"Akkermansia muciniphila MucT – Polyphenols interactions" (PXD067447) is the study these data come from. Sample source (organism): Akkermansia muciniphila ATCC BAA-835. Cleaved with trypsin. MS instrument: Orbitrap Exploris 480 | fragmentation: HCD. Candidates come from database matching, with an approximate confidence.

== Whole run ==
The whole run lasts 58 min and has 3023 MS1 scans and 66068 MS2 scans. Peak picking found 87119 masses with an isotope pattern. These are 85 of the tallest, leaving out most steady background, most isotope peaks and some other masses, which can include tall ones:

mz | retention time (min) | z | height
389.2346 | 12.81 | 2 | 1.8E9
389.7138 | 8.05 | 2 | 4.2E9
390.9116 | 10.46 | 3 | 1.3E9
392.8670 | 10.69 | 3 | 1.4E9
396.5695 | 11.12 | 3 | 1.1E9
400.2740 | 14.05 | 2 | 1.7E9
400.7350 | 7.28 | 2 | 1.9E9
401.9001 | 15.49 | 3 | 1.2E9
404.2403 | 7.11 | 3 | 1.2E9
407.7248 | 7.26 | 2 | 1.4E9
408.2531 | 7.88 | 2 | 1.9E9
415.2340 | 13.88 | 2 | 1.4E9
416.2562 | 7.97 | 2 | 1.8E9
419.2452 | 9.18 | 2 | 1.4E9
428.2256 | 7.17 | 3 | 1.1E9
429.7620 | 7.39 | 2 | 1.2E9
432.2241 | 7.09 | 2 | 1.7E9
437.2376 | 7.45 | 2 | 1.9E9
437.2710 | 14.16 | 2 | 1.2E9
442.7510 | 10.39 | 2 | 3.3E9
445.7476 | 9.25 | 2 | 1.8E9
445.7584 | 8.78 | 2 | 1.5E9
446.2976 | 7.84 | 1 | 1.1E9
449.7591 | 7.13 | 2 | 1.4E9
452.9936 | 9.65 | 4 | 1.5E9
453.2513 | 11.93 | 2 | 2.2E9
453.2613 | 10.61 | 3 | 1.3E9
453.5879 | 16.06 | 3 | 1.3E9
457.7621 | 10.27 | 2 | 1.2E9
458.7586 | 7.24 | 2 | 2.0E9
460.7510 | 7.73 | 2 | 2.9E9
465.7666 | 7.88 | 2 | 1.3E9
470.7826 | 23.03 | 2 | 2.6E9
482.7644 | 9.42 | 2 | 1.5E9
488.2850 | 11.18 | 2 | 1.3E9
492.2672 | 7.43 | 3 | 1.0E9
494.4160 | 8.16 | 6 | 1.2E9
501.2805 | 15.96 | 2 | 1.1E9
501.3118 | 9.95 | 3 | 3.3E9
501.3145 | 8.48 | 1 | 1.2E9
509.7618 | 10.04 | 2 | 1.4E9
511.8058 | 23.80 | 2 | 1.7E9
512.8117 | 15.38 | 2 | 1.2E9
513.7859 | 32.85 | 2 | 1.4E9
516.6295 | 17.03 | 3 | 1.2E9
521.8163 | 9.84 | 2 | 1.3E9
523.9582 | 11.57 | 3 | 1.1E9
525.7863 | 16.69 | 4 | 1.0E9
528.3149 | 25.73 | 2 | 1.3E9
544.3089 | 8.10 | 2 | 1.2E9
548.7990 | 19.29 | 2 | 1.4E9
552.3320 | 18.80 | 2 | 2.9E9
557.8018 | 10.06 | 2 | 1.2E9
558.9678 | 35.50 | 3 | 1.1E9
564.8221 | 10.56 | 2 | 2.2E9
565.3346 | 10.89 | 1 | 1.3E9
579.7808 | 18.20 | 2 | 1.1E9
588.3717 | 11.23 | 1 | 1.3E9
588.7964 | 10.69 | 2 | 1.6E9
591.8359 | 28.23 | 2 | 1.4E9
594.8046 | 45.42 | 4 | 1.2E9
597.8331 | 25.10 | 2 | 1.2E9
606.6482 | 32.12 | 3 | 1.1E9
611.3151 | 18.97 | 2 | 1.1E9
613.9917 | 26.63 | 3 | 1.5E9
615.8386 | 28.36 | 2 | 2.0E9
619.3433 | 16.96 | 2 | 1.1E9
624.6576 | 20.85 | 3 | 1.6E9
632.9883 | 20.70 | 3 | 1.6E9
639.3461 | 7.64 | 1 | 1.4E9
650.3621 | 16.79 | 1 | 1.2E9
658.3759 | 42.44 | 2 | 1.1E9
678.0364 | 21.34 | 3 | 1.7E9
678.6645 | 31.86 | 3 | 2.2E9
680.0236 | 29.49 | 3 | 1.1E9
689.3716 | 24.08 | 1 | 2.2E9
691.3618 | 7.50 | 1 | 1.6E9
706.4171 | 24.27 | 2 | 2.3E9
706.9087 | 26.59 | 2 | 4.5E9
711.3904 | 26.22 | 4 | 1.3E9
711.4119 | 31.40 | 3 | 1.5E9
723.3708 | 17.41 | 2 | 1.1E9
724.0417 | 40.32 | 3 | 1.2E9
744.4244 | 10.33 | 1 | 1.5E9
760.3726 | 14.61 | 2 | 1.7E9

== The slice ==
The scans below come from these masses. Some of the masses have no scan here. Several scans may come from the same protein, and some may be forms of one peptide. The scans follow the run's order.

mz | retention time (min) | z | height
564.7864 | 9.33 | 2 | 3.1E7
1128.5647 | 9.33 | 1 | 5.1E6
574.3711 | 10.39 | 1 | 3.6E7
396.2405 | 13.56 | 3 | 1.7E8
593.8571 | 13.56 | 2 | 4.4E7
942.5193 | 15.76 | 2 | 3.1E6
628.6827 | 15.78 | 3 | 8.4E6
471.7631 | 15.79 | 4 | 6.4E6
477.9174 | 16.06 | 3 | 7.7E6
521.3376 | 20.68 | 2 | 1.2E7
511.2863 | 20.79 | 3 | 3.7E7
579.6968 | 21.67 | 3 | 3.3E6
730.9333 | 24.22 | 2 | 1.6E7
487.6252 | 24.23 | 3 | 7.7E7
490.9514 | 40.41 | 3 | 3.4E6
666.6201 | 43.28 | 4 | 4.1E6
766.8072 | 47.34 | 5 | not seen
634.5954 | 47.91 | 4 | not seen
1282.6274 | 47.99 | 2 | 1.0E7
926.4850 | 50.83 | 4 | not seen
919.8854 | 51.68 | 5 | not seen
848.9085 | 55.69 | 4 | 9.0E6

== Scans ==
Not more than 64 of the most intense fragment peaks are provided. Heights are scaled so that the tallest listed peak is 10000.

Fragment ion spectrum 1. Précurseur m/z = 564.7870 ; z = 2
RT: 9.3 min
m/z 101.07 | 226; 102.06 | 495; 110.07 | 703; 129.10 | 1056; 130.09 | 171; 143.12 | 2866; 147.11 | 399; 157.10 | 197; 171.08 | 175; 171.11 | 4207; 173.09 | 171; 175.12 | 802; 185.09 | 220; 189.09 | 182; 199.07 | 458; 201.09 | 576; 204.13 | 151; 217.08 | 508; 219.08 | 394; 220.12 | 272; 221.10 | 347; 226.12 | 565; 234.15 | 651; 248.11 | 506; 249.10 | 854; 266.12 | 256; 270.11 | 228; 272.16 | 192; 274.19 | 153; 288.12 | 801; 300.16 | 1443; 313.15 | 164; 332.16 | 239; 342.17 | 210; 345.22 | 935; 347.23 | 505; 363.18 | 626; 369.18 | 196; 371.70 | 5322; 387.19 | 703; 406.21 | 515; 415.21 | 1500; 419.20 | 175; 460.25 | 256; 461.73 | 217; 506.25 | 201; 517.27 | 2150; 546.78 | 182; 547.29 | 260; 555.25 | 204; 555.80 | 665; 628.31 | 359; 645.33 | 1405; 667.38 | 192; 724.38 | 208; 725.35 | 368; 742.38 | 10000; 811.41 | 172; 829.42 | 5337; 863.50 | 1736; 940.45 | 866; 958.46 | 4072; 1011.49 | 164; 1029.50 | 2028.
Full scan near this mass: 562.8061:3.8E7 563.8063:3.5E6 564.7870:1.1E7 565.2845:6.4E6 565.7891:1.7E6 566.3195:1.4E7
Annotated peaks: 175.12 -> y1, 274.19 -> y2, 345.22 -> y3, 460.25 -> y4, 517.27 -> y5, 645.33 -> y6, 742.38 -> y7, 371.70 -> y7++, 829.42 -> y8, 415.21 -> y8++, 958.46 -> y9, 1029.50 -> y10, 171.11 -> b2, 300.16 -> b3, 387.19 -> b4, 628.31 -> y6-NH3, 724.38 -> y7-H2O, 725.35 -> y7-NH3, 363.18 -> y7-NH3++, 811.41 -> y8-H2O, 406.21 -> y8-H2O++, 940.45 -> y9-H2O, 1011.49 -> y10-H2O, 506.25 -> y10-H2O++, 369.18 -> b4-H2O, 143.12 -> a2, 272.16 -> a3, 157.10 -> internal-SP-CO, 173.09 -> internal-AE-CO, 185.09 -> internal-SP, 189.09 -> internal-ES-CO, 199.07 -> internal-ES-H2O, 201.09 -> internal-AE, 217.08 -> internal-ES, 226.12 -> internal-PQ, 270.11 -> internal-AES-H2O, 288.12 -> internal-AES, 313.15 -> internal-SPQ, 101.07 -> Q immonium, 102.06 -> E immonium
Candidates: {"VAESPQGDAVR": 0.99}

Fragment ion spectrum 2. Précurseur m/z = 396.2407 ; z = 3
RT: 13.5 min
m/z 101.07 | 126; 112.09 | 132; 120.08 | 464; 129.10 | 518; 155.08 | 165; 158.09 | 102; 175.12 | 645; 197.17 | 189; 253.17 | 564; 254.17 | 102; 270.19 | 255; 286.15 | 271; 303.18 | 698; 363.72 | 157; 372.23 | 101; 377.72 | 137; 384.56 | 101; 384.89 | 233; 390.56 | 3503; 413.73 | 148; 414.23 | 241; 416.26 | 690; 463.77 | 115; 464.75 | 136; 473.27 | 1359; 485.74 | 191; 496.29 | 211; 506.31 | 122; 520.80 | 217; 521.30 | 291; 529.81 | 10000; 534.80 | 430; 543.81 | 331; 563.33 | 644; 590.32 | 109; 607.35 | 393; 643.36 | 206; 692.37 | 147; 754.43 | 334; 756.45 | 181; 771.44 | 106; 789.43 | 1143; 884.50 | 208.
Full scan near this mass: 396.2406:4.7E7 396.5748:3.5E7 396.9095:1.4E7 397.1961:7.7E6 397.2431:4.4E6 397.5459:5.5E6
Annotated peaks: 175.12 -> y1, 303.18 -> y2, 416.26 -> y3, 563.33 -> y4, 692.37 -> y5, 789.43 -> y6, 473.27 -> y7++, 529.81 -> y8++, 158.09 -> y1-NH3, 286.15 -> y2-NH3, 464.75 -> y7-NH3++, 520.80 -> y8-H2O++, 521.30 -> y8-NH3++, 607.35 -> b5-NH3, 754.43 -> b6-NH3, 377.72 -> b6-NH3++, 390.56 -> p-NH3+++, 270.19 -> internal-LR, 496.29 -> internal-LRPE, 101.07 -> Q immonium, 112.09 -> R-NH3 immonium, 120.08 -> F immonium
Candidates: {"KLRPEFIQR": 0.99}

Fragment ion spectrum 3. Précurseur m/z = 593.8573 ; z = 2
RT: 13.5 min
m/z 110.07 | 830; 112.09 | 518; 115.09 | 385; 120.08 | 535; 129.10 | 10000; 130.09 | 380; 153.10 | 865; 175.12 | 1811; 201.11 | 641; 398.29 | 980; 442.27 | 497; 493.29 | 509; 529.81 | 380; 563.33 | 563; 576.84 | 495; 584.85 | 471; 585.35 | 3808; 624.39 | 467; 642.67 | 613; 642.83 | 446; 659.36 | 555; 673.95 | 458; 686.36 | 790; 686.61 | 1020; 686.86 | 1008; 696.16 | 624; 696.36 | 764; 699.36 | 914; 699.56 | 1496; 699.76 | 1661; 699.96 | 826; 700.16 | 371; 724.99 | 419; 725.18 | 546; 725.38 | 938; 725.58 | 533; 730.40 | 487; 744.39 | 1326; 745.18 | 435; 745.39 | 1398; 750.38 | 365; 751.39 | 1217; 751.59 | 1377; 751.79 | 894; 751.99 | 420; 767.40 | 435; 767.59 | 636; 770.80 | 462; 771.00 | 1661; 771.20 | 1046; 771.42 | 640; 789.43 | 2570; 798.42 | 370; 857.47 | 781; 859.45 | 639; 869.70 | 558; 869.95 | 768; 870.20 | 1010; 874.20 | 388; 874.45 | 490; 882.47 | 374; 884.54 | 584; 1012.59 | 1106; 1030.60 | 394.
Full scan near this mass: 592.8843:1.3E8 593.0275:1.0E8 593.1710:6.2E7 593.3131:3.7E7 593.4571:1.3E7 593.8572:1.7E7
The same neutral mass as scan 2, at another charge and at about the same time. Recurring here: scan 2's y1, y4, y6 and y8++.
Annotated peaks: 175.12 -> y1, 563.33 -> y4, 789.43 -> y6, 529.81 -> y8++, 398.29 -> b3, 624.39 -> b5, 884.54 -> b7, 1012.59 -> b8, 771.42 -> y6-H2O, 584.85 -> p-H2O++, 585.35 -> p-NH3++, 112.09 -> R-NH3 immonium, 120.08 -> F immonium
Candidates: {"KLRPEFIQR": 0.98}

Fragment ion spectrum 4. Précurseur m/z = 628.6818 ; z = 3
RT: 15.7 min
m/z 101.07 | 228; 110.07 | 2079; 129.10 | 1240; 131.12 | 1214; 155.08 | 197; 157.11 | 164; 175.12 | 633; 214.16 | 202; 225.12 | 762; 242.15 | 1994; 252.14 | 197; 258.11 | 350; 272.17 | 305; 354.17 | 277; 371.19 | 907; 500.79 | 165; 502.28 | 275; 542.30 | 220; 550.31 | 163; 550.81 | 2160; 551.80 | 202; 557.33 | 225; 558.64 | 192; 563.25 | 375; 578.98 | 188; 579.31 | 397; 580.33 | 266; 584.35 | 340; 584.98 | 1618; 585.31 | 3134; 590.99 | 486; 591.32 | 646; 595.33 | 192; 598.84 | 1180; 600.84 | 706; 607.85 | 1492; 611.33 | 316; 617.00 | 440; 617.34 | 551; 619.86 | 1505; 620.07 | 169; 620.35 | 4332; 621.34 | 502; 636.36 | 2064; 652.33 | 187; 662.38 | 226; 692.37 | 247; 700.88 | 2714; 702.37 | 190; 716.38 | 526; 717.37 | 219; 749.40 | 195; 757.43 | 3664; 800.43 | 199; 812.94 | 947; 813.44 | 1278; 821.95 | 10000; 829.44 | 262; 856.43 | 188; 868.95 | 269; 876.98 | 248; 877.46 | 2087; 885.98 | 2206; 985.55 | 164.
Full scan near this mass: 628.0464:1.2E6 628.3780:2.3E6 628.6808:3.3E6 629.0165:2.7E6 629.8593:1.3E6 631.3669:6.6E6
Annotated peaks: 175.12 -> y1, 716.38 -> y6, 500.79 -> y8++, 557.33 -> y9++, 600.84 -> y10++, 636.36 -> y11++, 700.88 -> y12++, 757.43 -> y13++, 821.95 -> y14++, 885.98 -> y15++, 590.99 -> y15+++, 242.15 -> b2, 371.19 -> b3, 157.11 -> y1-H2O, 692.37 -> y12-NH3++, 812.94 -> y14-H2O++, 813.44 -> y14-NH3++, 876.98 -> y15-H2O++, 877.46 -> y15-NH3++, 225.12 -> b2-NH3, 354.17 -> b3-NH3, 214.16 -> a2, 258.11 -> internal-QE, 101.07 -> Q immonium, 591.32 -> y15+++ isotope
Candidates: {"IQELEASLKRPSQQTR": 0.99}

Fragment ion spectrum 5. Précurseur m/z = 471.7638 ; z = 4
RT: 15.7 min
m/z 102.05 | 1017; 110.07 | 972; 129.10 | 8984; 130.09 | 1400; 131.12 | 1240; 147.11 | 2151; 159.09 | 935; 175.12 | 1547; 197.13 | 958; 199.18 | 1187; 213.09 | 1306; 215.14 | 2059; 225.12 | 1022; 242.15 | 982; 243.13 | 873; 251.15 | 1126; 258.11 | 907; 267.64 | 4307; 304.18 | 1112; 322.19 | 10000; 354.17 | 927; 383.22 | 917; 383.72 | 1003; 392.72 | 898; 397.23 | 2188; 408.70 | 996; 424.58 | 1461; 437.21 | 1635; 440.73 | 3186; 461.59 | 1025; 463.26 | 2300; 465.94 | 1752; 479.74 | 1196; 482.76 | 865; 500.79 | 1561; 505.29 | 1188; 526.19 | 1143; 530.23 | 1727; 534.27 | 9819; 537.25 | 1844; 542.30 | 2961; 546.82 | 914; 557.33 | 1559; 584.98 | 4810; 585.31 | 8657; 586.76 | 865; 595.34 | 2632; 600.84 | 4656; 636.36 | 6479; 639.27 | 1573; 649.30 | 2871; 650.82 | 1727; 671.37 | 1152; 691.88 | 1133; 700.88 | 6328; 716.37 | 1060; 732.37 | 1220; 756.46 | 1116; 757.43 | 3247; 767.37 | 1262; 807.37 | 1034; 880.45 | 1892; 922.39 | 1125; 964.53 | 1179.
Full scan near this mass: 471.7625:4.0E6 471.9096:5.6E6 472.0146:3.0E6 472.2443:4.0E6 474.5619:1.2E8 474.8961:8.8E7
The same neutral mass as scan 4, in a different charge state and at about the same time. Recurring here: that scan's y1, y6, y8++, y9++, y10++, y11++, y12++ and y13++.
Annotated peaks: 175.12 -> y1, 716.37 -> y6, 500.79 -> y8++, 557.33 -> y9++, 600.84 -> y10++, 636.36 -> y11++, 424.58 -> y11+++, 700.88 -> y12++, 757.43 -> y13++, 505.29 -> y13+++, 242.15 -> b2, 691.88 -> y12-H2O++, 225.12 -> b2-NH3, 354.17 -> b3-NH3, 102.05 -> E immonium
Candidates: {"IQELEASLKRPSQQTR": 0.99}
Looks chimeric with: LKLHDSADPDFR, 3+, precursor 471.91. Ions: 322.19 -> y2, 437.21 -> y3, 534.27 -> y4, 880.45 -> b8, 922.39 -> y8

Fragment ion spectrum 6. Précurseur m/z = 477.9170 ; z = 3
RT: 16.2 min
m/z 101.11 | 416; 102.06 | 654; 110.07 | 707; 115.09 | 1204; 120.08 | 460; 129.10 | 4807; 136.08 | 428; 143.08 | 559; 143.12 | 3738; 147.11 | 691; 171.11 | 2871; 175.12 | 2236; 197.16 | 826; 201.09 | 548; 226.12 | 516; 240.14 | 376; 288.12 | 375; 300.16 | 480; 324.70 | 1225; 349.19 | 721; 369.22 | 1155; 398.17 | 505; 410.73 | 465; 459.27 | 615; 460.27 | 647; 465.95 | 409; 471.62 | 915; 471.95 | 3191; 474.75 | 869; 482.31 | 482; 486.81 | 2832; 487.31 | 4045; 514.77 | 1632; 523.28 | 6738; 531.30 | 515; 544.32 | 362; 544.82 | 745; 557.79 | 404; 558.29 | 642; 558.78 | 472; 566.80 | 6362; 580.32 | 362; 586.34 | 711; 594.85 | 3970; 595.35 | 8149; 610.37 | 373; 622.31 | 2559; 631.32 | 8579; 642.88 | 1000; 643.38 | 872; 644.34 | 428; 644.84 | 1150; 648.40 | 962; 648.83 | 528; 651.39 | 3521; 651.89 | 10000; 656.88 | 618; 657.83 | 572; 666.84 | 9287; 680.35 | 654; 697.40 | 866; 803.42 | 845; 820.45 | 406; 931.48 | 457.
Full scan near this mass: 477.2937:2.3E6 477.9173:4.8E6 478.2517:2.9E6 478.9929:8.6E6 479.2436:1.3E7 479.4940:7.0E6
Against scan 1, the neutral mass is about 303.17 Da heavier. Recurring here: that scan's b2, b3 and y1. Moved by the same mass, divided by the ion's charge: scan 1's y3 to 648.40 (y5 here), y5 to 820.45 (y7 here), y7++ to 523.28 (y9++ here), y8++ to 566.80 (y10++ here).
Annotated peaks: 175.12 -> y1, 648.40 -> y5, 324.70 -> y5++, 820.45 -> y7, 410.73 -> y7++, 474.75 -> y8++, 523.28 -> y9++, 566.80 -> y10++, 631.32 -> y11++, 666.84 -> y12++, 171.11 -> b2, 300.16 -> b3, 803.42 -> y7-NH3, 931.48 -> y8-NH3, 514.77 -> y9-NH3++, 557.79 -> y10-H2O++, 558.29 -> y10-NH3++, 622.31 -> y11-H2O++, 657.83 -> y12-H2O++, 143.12 -> a2, 201.09 -> internal-AE, 226.12 -> internal-PQ, 288.12 -> internal-AES, 398.17 -> internal-PQGD, 102.06 -> E immonium, 120.08 -> F immonium
Candidates: {"VAESPQGDAVRFR": 0.99}

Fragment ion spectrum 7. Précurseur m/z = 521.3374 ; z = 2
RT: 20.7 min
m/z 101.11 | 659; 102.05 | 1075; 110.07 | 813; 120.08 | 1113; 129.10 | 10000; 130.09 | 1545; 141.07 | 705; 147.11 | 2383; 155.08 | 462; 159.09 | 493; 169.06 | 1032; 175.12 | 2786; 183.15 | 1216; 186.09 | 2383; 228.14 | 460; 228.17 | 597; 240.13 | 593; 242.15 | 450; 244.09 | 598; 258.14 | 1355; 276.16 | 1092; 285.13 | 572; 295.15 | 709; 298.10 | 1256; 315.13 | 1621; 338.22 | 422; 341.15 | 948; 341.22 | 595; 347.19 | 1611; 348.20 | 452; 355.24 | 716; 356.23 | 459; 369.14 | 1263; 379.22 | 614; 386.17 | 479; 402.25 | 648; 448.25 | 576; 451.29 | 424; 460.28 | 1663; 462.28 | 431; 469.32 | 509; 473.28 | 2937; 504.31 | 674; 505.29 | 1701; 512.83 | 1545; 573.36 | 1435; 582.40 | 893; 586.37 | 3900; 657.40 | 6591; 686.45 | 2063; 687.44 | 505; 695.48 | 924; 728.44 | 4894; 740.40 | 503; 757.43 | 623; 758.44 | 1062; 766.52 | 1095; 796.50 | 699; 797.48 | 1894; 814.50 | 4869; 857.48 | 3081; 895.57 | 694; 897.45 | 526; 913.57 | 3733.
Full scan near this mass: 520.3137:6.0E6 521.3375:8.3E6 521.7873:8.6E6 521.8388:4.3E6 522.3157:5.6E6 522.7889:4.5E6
Annotated peaks: 147.11 -> y1, 276.16 -> y2, 347.19 -> y3, 460.28 -> y4, 573.36 -> y5, 686.45 -> y6, 814.50 -> y7, 913.57 -> y8, 228.17 -> b2, 356.23 -> b3, 582.40 -> b5, 695.48 -> b6, 766.52 -> b7, 895.57 -> b8, 129.10 -> y1-H2O, 130.09 -> y1-NH3, 258.14 -> y2-H2O, 796.50 -> y7-H2O, 797.48 -> y7-NH3, 338.22 -> b3-H2O, 101.11 -> a1, 341.22 -> internal-VQL, 355.24 -> internal-QLL, 102.05 -> E immonium
Candidates: {"KVQLLLAEK": 0.99}
Looks chimeric with: ANEAALANLR, 2+, precursor 521.79. Ions: 175.12 -> y1, 186.09 -> b2, 315.13 -> b3, 386.17 -> b4, 402.25 -> y3, 473.28 -> y4, 586.37 -> y5, 657.40 -> y6, 728.44 -> y7, 857.48 -> y8

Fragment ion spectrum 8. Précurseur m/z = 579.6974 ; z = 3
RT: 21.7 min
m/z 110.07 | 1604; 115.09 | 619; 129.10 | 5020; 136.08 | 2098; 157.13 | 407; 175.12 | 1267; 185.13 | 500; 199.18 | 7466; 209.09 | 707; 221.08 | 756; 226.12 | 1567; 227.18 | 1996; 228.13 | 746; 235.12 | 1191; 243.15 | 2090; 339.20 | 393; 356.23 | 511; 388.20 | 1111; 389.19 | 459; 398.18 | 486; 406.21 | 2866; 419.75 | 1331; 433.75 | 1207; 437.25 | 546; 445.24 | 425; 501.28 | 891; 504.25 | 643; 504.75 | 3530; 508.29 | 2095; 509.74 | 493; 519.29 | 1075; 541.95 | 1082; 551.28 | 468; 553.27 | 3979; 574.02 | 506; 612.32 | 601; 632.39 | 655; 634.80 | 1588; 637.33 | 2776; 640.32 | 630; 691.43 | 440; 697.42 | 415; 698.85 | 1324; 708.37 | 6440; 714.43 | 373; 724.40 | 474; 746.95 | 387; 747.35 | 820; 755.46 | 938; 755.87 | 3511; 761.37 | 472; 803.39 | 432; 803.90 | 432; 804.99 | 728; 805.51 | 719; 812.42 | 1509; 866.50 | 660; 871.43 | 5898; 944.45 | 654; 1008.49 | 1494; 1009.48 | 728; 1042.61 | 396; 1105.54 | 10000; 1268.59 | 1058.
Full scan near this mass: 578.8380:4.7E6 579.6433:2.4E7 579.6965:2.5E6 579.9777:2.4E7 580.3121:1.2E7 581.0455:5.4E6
Annotated peaks: 445.24 -> y5, 714.43 -> y7, 1042.61 -> y10, 691.43 -> y13++, 755.46 -> y14++, 804.99 -> y15++, 356.23 -> b3, 129.10 -> y1-H2O, 746.95 -> y14-NH3++, 339.20 -> b3-NH3, 574.02 -> p-NH3+++
Candidates: {"KVQLLLAEKLRPGSGK": 0.90}
Looks chimeric with: LLNKYPHYAEAYVR, 3+, precursor 579.64. Ions: 175.12 -> y1, 227.18 -> b2, 437.25 -> y3, 508.29 -> y4, 637.33 -> y5, 708.37 -> y6, 866.50 -> b7, 871.43 -> y7, 1008.49 -> y8, 1105.54 -> y9

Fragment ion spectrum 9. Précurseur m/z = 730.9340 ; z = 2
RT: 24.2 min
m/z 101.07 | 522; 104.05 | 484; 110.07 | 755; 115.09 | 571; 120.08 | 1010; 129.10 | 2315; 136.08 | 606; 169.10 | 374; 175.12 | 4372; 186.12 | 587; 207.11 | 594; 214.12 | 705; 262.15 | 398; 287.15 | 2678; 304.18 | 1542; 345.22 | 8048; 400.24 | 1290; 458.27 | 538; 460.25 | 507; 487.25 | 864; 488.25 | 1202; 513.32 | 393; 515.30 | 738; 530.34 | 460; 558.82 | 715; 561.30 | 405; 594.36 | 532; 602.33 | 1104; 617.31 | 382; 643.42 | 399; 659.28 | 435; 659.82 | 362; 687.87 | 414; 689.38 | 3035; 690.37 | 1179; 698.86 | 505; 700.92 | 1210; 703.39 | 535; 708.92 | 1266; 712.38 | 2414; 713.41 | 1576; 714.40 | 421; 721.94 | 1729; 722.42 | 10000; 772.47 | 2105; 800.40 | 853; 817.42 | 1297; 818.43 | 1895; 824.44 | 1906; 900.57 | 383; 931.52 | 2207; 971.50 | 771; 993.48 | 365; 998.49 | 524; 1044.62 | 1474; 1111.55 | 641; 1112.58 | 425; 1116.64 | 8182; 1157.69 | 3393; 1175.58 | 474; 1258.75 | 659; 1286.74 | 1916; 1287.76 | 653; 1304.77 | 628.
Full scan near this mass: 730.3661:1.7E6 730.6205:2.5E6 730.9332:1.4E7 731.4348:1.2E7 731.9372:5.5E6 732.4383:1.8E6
Annotated peaks: 175.12 -> y1, 345.22 -> y3, 460.25 -> y4, 561.30 -> y5, 818.43 -> y7, 931.52 -> y8, 1157.69 -> y10, 304.18 -> b2, 530.34 -> b4, 643.42 -> b5, 772.47 -> b6, 900.57 -> b7, 1116.64 -> b9, 558.82 -> b9++, 1286.74 -> b11, 287.15 -> b2-NH3, 400.24 -> b3-NH3, 513.32 -> b4-NH3, 1258.75 -> a11, 722.42 -> p-NH3++, 120.08 -> F immonium
Candidates: {"FRLILEKTDVAR": 0.99}

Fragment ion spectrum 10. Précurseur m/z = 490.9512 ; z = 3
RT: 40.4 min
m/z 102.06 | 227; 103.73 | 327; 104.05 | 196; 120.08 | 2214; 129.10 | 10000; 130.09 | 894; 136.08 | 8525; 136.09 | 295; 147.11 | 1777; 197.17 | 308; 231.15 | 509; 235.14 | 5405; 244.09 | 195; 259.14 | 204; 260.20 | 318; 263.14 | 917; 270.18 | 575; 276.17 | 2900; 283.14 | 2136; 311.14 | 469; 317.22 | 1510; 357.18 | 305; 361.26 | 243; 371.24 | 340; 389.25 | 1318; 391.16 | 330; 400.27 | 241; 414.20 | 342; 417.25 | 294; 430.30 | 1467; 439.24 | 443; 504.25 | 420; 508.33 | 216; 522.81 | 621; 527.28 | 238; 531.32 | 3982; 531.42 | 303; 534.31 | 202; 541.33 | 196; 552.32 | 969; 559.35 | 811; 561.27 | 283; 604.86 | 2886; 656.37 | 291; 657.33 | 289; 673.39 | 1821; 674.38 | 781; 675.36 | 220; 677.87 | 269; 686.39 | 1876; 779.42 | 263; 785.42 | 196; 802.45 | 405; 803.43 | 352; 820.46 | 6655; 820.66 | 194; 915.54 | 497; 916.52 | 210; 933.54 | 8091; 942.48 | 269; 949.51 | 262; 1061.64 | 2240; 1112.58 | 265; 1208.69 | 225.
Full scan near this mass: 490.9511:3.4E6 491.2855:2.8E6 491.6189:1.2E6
Annotated peaks: 147.11 -> y1, 260.20 -> y2, 317.22 -> y3, 430.30 -> y4, 559.35 -> y5, 673.39 -> y6, 820.46 -> y7, 933.54 -> y8, 1061.64 -> y9, 531.32 -> y9++, 1208.69 -> y10, 604.86 -> y10++, 686.39 -> y11++, 263.14 -> b2, 129.10 -> y1-H2O, 130.09 -> y1-NH3, 541.33 -> y5-H2O, 656.37 -> y6-NH3, 802.45 -> y7-H2O, 803.43 -> y7-NH3, 915.54 -> y8-H2O, 916.52 -> y8-NH3, 522.81 -> y9-NH3++, 677.87 -> y11-NH3++, 235.14 -> a2, 244.09 -> internal-NE, 276.17 -> internal-FK, 283.14 -> internal-YF-CO, 311.14 -> internal-YF, 357.18 -> internal-NEL, 389.25 -> internal-FKI, 391.16 -> internal-FNE, 414.20 -> internal-NELG, 439.24 -> internal-YFK, 504.25 -> internal-IFNE, 552.32 -> internal-YFKI, 102.06 -> E immonium, 120.08 -> F immonium, 136.08 -> Y immonium
Candidates: {"VYFKIFNELGIK": 0.99}

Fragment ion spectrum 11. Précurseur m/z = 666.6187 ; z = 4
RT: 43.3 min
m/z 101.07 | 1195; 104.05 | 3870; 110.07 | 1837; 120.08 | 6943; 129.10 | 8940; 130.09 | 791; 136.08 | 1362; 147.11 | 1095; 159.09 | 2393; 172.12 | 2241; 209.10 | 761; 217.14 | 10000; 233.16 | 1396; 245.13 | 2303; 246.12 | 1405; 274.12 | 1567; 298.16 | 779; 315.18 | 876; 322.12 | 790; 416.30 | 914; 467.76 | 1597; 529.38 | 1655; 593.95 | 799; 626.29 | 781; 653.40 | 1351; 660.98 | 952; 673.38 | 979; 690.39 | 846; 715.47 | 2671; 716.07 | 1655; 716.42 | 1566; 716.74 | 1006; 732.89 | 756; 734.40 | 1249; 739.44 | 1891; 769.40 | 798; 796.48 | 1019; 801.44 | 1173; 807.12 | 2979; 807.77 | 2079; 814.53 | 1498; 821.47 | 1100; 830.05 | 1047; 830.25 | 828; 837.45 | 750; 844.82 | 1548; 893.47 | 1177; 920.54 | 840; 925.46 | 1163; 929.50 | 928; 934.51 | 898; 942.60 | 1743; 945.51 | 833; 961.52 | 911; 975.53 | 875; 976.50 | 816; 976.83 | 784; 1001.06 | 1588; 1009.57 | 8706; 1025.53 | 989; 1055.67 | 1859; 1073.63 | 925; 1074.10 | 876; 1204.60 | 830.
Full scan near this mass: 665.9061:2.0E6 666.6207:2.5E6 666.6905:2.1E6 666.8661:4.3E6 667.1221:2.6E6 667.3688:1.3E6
Annotated peaks: 147.11 -> y1, 416.30 -> y3, 529.38 -> y4, 715.47 -> y5, 814.53 -> y6, 942.60 -> y7, 1055.67 -> y8, 653.40 -> y10++, 739.44 -> y12++, 1009.57 -> y17++, 673.38 -> y17+++, 1073.63 -> y18++, 716.07 -> y18+++, 807.12 -> y20+++, 844.82 -> y21+++, 245.13 -> b2, 925.46 -> b16++, 129.10 -> y1-H2O, 130.09 -> y1-NH3, 1001.06 -> y17-NH3++, 217.14 -> a2, 246.12 -> internal-SW-CO, 274.12 -> internal-SW, 315.18 -> internal-WK, 101.07 -> Q immonium, 104.05 -> M immonium, 110.07 -> H immonium, 159.09 -> W immonium
Candidates: {"MLSWKPSNEIGDHLLQVWLLRK": 0.99}

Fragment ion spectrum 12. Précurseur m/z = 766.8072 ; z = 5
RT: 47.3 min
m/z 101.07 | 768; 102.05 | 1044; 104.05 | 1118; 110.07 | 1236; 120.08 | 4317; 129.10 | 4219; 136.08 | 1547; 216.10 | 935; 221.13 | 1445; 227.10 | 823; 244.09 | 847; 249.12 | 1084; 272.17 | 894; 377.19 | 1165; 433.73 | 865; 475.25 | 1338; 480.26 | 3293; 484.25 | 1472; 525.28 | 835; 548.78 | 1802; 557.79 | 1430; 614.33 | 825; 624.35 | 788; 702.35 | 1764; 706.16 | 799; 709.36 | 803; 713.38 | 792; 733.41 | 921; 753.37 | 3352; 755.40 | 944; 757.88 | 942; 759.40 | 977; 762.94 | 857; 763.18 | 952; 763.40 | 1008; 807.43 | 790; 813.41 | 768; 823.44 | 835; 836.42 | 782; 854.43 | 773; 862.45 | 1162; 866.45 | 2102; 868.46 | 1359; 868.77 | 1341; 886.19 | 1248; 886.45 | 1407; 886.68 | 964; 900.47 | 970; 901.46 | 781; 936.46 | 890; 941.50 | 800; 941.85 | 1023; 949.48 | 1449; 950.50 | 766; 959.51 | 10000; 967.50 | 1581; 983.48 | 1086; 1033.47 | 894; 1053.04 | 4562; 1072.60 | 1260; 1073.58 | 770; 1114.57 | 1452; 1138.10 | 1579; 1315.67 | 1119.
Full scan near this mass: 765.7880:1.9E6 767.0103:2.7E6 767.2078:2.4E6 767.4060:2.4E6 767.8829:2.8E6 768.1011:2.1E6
Annotated peaks: 733.41 -> y6, 862.45 -> y7, 959.51 -> y8, 480.26 -> y8++, 1072.60 -> y9, 1315.67 -> y11, 1053.04 -> y19++, 702.35 -> y19+++, 1138.10 -> y21++, 868.46 -> y24+++, 753.37 -> b6, 377.19 -> b6++, 866.45 -> b7, 433.73 -> b7++, 967.50 -> b8, 484.25 -> b8++, 1114.57 -> b9, 557.79 -> b9++, 614.33 -> b10++, 129.10 -> y1-H2O, 941.50 -> y8-H2O, 949.48 -> b8-H2O, 475.25 -> b8-H2O++, 548.78 -> b9-H2O++, 713.38 -> b12-NH3++, 763.40 -> p-NH3^5, 216.10 -> internal-NT, 221.13 -> internal-TF-CO, 227.10 -> internal-PE, 244.09 -> internal-QD, 249.12 -> internal-TF, 101.07 -> Q immonium, 102.05 -> E immonium, 104.05 -> M immonium, 110.07 -> H immonium, 120.08 -> F immonium
Candidates: {"KHQDMLITFLNTLGIPHDGNGIVNELPETLDKEK": 0.90}

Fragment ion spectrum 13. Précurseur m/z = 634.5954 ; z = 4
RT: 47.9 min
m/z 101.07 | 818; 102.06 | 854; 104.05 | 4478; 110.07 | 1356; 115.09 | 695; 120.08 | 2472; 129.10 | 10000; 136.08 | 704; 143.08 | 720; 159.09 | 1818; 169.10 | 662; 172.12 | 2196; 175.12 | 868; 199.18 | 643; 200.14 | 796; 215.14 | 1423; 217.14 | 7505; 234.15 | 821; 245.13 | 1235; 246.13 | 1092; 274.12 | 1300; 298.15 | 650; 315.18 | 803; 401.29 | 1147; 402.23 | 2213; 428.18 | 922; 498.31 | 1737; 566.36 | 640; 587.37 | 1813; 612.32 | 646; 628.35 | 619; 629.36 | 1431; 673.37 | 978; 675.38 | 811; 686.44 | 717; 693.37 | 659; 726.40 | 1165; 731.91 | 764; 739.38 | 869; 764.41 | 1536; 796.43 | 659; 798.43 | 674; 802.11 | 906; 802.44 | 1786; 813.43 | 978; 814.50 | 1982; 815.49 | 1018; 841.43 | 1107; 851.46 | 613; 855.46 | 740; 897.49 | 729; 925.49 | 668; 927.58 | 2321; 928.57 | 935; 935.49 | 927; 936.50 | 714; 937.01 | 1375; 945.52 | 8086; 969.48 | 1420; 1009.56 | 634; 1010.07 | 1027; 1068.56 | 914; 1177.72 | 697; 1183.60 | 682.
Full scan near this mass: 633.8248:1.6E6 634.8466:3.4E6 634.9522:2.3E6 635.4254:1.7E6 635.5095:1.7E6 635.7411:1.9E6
Relative to scan 11, this peptide measures about 128.09 Da lighter. The peaks in common include scan 11's b2. Shifted by that mass: that scan's y4 to 401.29 (y3 here), y5 to 587.37 (y4 here), y6 to 686.44 (y5 here), y7 to 814.50 (y6 here), y8 to 927.58 (y7 here).
Annotated peaks: 175.12 -> y1, 401.29 -> y3, 587.37 -> y4, 686.44 -> y5, 814.50 -> y6, 927.58 -> y7, 1177.72 -> y9, 675.38 -> y11++, 945.52 -> y16++, 1009.56 -> y17++, 673.37 -> y17+++, 764.41 -> y19+++, 802.11 -> y20+++, 245.13 -> b2, 936.50 -> y16-H2O++, 937.01 -> y16-NH3++, 217.14 -> a2, 246.13 -> internal-SW-CO, 274.12 -> internal-SW, 315.18 -> internal-WK, 428.18 -> internal-PSNE, 101.07 -> Q immonium, 102.06 -> E immonium, 104.05 -> M immonium, 110.07 -> H immonium, 159.09 -> W immonium, 1010.07 -> y17++ isotope
Candidates: {"MLSWKPSNEIGDHLLQVWLLR": 0.99}

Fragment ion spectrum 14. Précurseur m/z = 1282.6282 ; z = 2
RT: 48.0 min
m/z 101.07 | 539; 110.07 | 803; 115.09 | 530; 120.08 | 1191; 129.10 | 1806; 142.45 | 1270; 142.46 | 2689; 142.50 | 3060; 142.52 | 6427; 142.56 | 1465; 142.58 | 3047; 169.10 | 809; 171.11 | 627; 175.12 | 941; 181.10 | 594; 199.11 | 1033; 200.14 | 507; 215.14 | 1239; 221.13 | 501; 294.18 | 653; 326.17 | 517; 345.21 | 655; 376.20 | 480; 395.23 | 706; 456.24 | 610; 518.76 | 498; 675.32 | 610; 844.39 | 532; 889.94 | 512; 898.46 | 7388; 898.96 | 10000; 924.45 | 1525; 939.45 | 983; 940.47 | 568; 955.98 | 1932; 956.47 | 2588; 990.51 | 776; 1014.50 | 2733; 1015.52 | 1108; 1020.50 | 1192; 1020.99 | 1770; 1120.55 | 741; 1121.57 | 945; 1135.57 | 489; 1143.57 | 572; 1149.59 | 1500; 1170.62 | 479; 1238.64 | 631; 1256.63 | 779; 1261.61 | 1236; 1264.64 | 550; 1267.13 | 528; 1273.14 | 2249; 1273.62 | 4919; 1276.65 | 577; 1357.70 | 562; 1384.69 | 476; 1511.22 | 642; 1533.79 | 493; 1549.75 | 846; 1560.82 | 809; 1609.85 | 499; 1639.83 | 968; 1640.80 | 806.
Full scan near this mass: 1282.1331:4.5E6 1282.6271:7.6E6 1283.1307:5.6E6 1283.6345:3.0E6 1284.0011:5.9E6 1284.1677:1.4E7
Annotated peaks: 175.12 -> y1, 1549.75 -> y14, 1015.52 -> b9, 215.14 -> a2, 1273.62 -> p-H2O++
Candidates: {"LEWVATISDGGSYTYYPDSVKGR": 0.30, "none of these": 0.70}

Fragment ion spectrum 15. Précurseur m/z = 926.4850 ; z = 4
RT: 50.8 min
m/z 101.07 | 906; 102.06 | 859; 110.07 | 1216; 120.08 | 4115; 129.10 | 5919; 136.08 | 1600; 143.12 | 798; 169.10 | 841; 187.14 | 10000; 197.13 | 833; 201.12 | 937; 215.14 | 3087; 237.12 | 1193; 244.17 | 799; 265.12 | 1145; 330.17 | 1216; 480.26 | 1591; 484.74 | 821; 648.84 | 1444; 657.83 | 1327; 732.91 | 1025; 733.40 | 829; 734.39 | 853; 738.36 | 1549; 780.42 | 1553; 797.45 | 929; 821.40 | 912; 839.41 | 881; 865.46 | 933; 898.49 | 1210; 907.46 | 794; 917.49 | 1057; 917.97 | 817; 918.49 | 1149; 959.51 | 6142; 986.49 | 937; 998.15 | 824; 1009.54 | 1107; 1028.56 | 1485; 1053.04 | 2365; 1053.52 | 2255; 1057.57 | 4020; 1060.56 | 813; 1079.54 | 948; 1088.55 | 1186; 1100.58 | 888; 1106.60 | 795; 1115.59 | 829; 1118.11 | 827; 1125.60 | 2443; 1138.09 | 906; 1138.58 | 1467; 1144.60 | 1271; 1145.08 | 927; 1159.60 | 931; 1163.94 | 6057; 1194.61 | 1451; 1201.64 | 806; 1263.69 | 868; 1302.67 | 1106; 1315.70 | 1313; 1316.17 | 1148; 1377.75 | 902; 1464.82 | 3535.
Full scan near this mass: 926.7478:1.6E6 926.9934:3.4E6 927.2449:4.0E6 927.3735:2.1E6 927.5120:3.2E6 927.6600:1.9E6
Annotated peaks: 959.51 -> y8, 480.26 -> y8++, 1201.64 -> y10, 1053.52 -> y19++, 1138.58 -> y21++, 1302.67 -> y24++, 738.36 -> b6, 839.41 -> b7, 986.49 -> b8, 657.83 -> b11++, 1145.08 -> b21++, 1194.61 -> b22++, 129.10 -> y1-H2O, 821.40 -> b7-H2O, 484.74 -> b8-H2O++, 1079.54 -> b20-H2O++, 330.17 -> internal-TLD, 101.07 -> Q immonium, 102.06 -> E immonium, 110.07 -> H immonium, 120.08 -> F immonium
Candidates: {"HQDMLITFLNTLGIPHDGN[Deamidated]GIVNELPETLDKEK": 0.85, "none of these": 0.15}

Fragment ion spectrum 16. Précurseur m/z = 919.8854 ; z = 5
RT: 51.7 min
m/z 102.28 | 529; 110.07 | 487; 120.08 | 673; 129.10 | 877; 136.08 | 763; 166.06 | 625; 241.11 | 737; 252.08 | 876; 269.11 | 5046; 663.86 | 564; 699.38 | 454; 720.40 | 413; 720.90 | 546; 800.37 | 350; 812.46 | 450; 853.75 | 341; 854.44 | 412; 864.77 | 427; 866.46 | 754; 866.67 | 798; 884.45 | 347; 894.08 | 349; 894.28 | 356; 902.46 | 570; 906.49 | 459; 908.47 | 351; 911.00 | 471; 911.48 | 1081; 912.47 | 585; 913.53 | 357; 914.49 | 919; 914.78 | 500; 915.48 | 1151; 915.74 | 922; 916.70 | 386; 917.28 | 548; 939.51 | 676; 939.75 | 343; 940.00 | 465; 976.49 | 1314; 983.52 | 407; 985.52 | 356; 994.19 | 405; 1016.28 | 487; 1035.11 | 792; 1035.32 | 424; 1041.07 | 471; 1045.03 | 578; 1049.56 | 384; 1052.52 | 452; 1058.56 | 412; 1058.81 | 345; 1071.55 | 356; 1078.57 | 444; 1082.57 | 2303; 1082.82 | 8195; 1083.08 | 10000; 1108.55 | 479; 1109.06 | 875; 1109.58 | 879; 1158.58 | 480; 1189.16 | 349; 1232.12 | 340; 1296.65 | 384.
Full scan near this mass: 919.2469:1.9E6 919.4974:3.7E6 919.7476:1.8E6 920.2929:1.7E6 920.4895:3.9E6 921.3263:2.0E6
Annotated peaks: 699.38 -> y13++, 976.49 -> y18++, 1045.03 -> y19++, 1109.06 -> y20++, 1158.58 -> y21++, 1232.12 -> y22++, 269.11 -> b2, 854.44 -> b14++, 911.00 -> b15++, 914.49 -> b23+++, 1058.56 -> b18-NH3++, 241.11 -> a2, 110.07 -> H immonium, 120.08 -> F immonium, 136.08 -> Y immonium
Candidates: {"MHPAVEQIRQYLQLIALQFVQHPEQAELRVAESPQGDAVR": 0.90}

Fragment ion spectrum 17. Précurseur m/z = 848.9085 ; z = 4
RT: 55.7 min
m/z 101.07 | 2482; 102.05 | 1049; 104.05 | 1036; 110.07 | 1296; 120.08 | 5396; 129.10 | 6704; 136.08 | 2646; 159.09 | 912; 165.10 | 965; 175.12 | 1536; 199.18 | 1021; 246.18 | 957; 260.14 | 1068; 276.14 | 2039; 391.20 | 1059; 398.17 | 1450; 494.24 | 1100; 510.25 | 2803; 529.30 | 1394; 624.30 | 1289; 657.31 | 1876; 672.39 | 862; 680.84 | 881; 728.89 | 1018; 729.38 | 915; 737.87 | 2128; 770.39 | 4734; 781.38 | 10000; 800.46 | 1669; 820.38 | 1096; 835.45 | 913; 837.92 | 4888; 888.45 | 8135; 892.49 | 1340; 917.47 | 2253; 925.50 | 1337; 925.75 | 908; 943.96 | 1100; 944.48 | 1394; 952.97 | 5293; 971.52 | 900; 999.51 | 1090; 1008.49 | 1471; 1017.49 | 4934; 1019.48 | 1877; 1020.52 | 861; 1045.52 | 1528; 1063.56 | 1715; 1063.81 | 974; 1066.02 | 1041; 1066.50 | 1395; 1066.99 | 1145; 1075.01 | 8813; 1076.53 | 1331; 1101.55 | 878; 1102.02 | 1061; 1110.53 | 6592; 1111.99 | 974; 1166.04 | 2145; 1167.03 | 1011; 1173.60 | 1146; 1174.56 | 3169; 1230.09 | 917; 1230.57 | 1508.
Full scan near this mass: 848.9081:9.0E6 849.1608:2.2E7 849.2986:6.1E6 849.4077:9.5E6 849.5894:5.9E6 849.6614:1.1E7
Annotated peaks: 175.12 -> y1, 1019.48 -> y7, 510.25 -> y7++, 624.30 -> y9++, 680.84 -> y10++, 737.87 -> y11++, 781.38 -> y12++, 837.92 -> y13++, 888.45 -> y14++, 952.97 -> y15++, 1017.49 -> y16++, 1075.01 -> y17++, 1110.53 -> y18++, 1174.56 -> y19++, 260.14 -> b2, 494.24 -> b4, 657.31 -> b5, 770.39 -> b6, 917.47 -> b7, 1045.52 -> b8, 1230.57 -> y9-NH3, 943.96 -> y15-H2O++, 1008.49 -> y16-H2O++, 1166.04 -> y19-NH3++, 276.14 -> internal-FQ, 398.17 -> internal-AYY, 101.07 -> Q immonium, 102.05 -> E immonium, 104.05 -> M immonium, 120.08 -> F immonium, 136.08 -> Y immonium, 159.09 -> W immonium
Candidates: {"MKAYYIFQQADEETISNILDWMRNQER": 0.99}

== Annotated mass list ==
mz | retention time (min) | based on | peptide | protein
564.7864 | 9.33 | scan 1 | VAESPQGDAVR | KH domain protein (B2UN27)
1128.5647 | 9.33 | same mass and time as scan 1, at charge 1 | VAESPQGDAVR | KH domain protein (B2UN27)
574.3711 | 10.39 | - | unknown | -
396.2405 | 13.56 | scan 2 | KLRPEFIQR | Uncharacterized protein (B2UMC3)
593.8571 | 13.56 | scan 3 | KLRPEFIQR | Uncharacterized protein (B2UMC3)
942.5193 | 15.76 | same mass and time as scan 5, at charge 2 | IQELEASLKRPSQQTR | Uncharacterized protein (B2UMP6)
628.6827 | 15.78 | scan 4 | IQELEASLKRPSQQTR | Uncharacterized protein (B2UMP6)
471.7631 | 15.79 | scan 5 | IQELEASLKRPSQQTR | Uncharacterized protein (B2UMP6)
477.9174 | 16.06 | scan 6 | VAESPQGDAVRFR | KH domain protein (B2UN27)
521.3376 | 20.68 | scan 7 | KVQLLLAEK | Alpha-1,2-fucosyltransferase (B2UPL8)
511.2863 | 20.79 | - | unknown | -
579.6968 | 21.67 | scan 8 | KVQLLLAEKLRPGSGK | Alpha-1,2-fucosyltransferase (B2UPL8)
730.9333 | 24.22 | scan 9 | FRLILEKTDVAR | KH domain protein (B2UN27)
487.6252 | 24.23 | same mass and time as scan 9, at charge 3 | FRLILEKTDVAR | KH domain protein (B2UN27)
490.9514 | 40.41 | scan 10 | VYFKIFNELGIK | Alpha-1,2-fucosyltransferase (B2UPL8)
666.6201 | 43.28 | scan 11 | MLSWKPSNEIGDHLLQVWLLRK | Uncharacterized protein (B2UMC3)
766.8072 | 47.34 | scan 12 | KHQDMLITFLNTLGIPHDGNGIVNELPETLDKEK | Uncharacterized protein (B2UMC3)
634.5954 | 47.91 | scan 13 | MLSWKPSNEIGDHLLQVWLLR | Uncharacterized protein (B2UMC3)
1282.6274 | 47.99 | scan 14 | LEWVATISDGGSYTYYPDSVKGR (only a guess) | -
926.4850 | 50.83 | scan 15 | HQDMLITFLNTLGIPHDGN[Deamidated]GIVNELPETLDKEK | Uncharacterized protein (B2UMC3)
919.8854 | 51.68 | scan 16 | MHPAVEQIRQYLQLIALQFVQHPEQAELRVAESPQGDAVR | KH domain protein (B2UN27)
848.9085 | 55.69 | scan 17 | MKAYYIFQQADEETISNILDWMRNQER | Uncharacterized protein (B2UMC3)

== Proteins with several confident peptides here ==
- Scans 1, 6, 9 and 16: 4 peptides of KH domain protein (Amuc_1820, B2UN27). These scans cover residues 1-52 of its 93 residues.
- Scans 2, 3, 11, 12, 13, 15 and 17: 6 peptides of Uncharacterized protein (Amuc_0229, B2UMC3). These scans cover residues 1-27, 42-50 and 63-117 of its 165 residues.
- Scans 7, 8 and 10: 3 peptides of Alpha-1,2-fucosyltransferase (Amuc_2087, B2UPL8). These scans cover residues 70-81 and 85-100 of its 276 residues.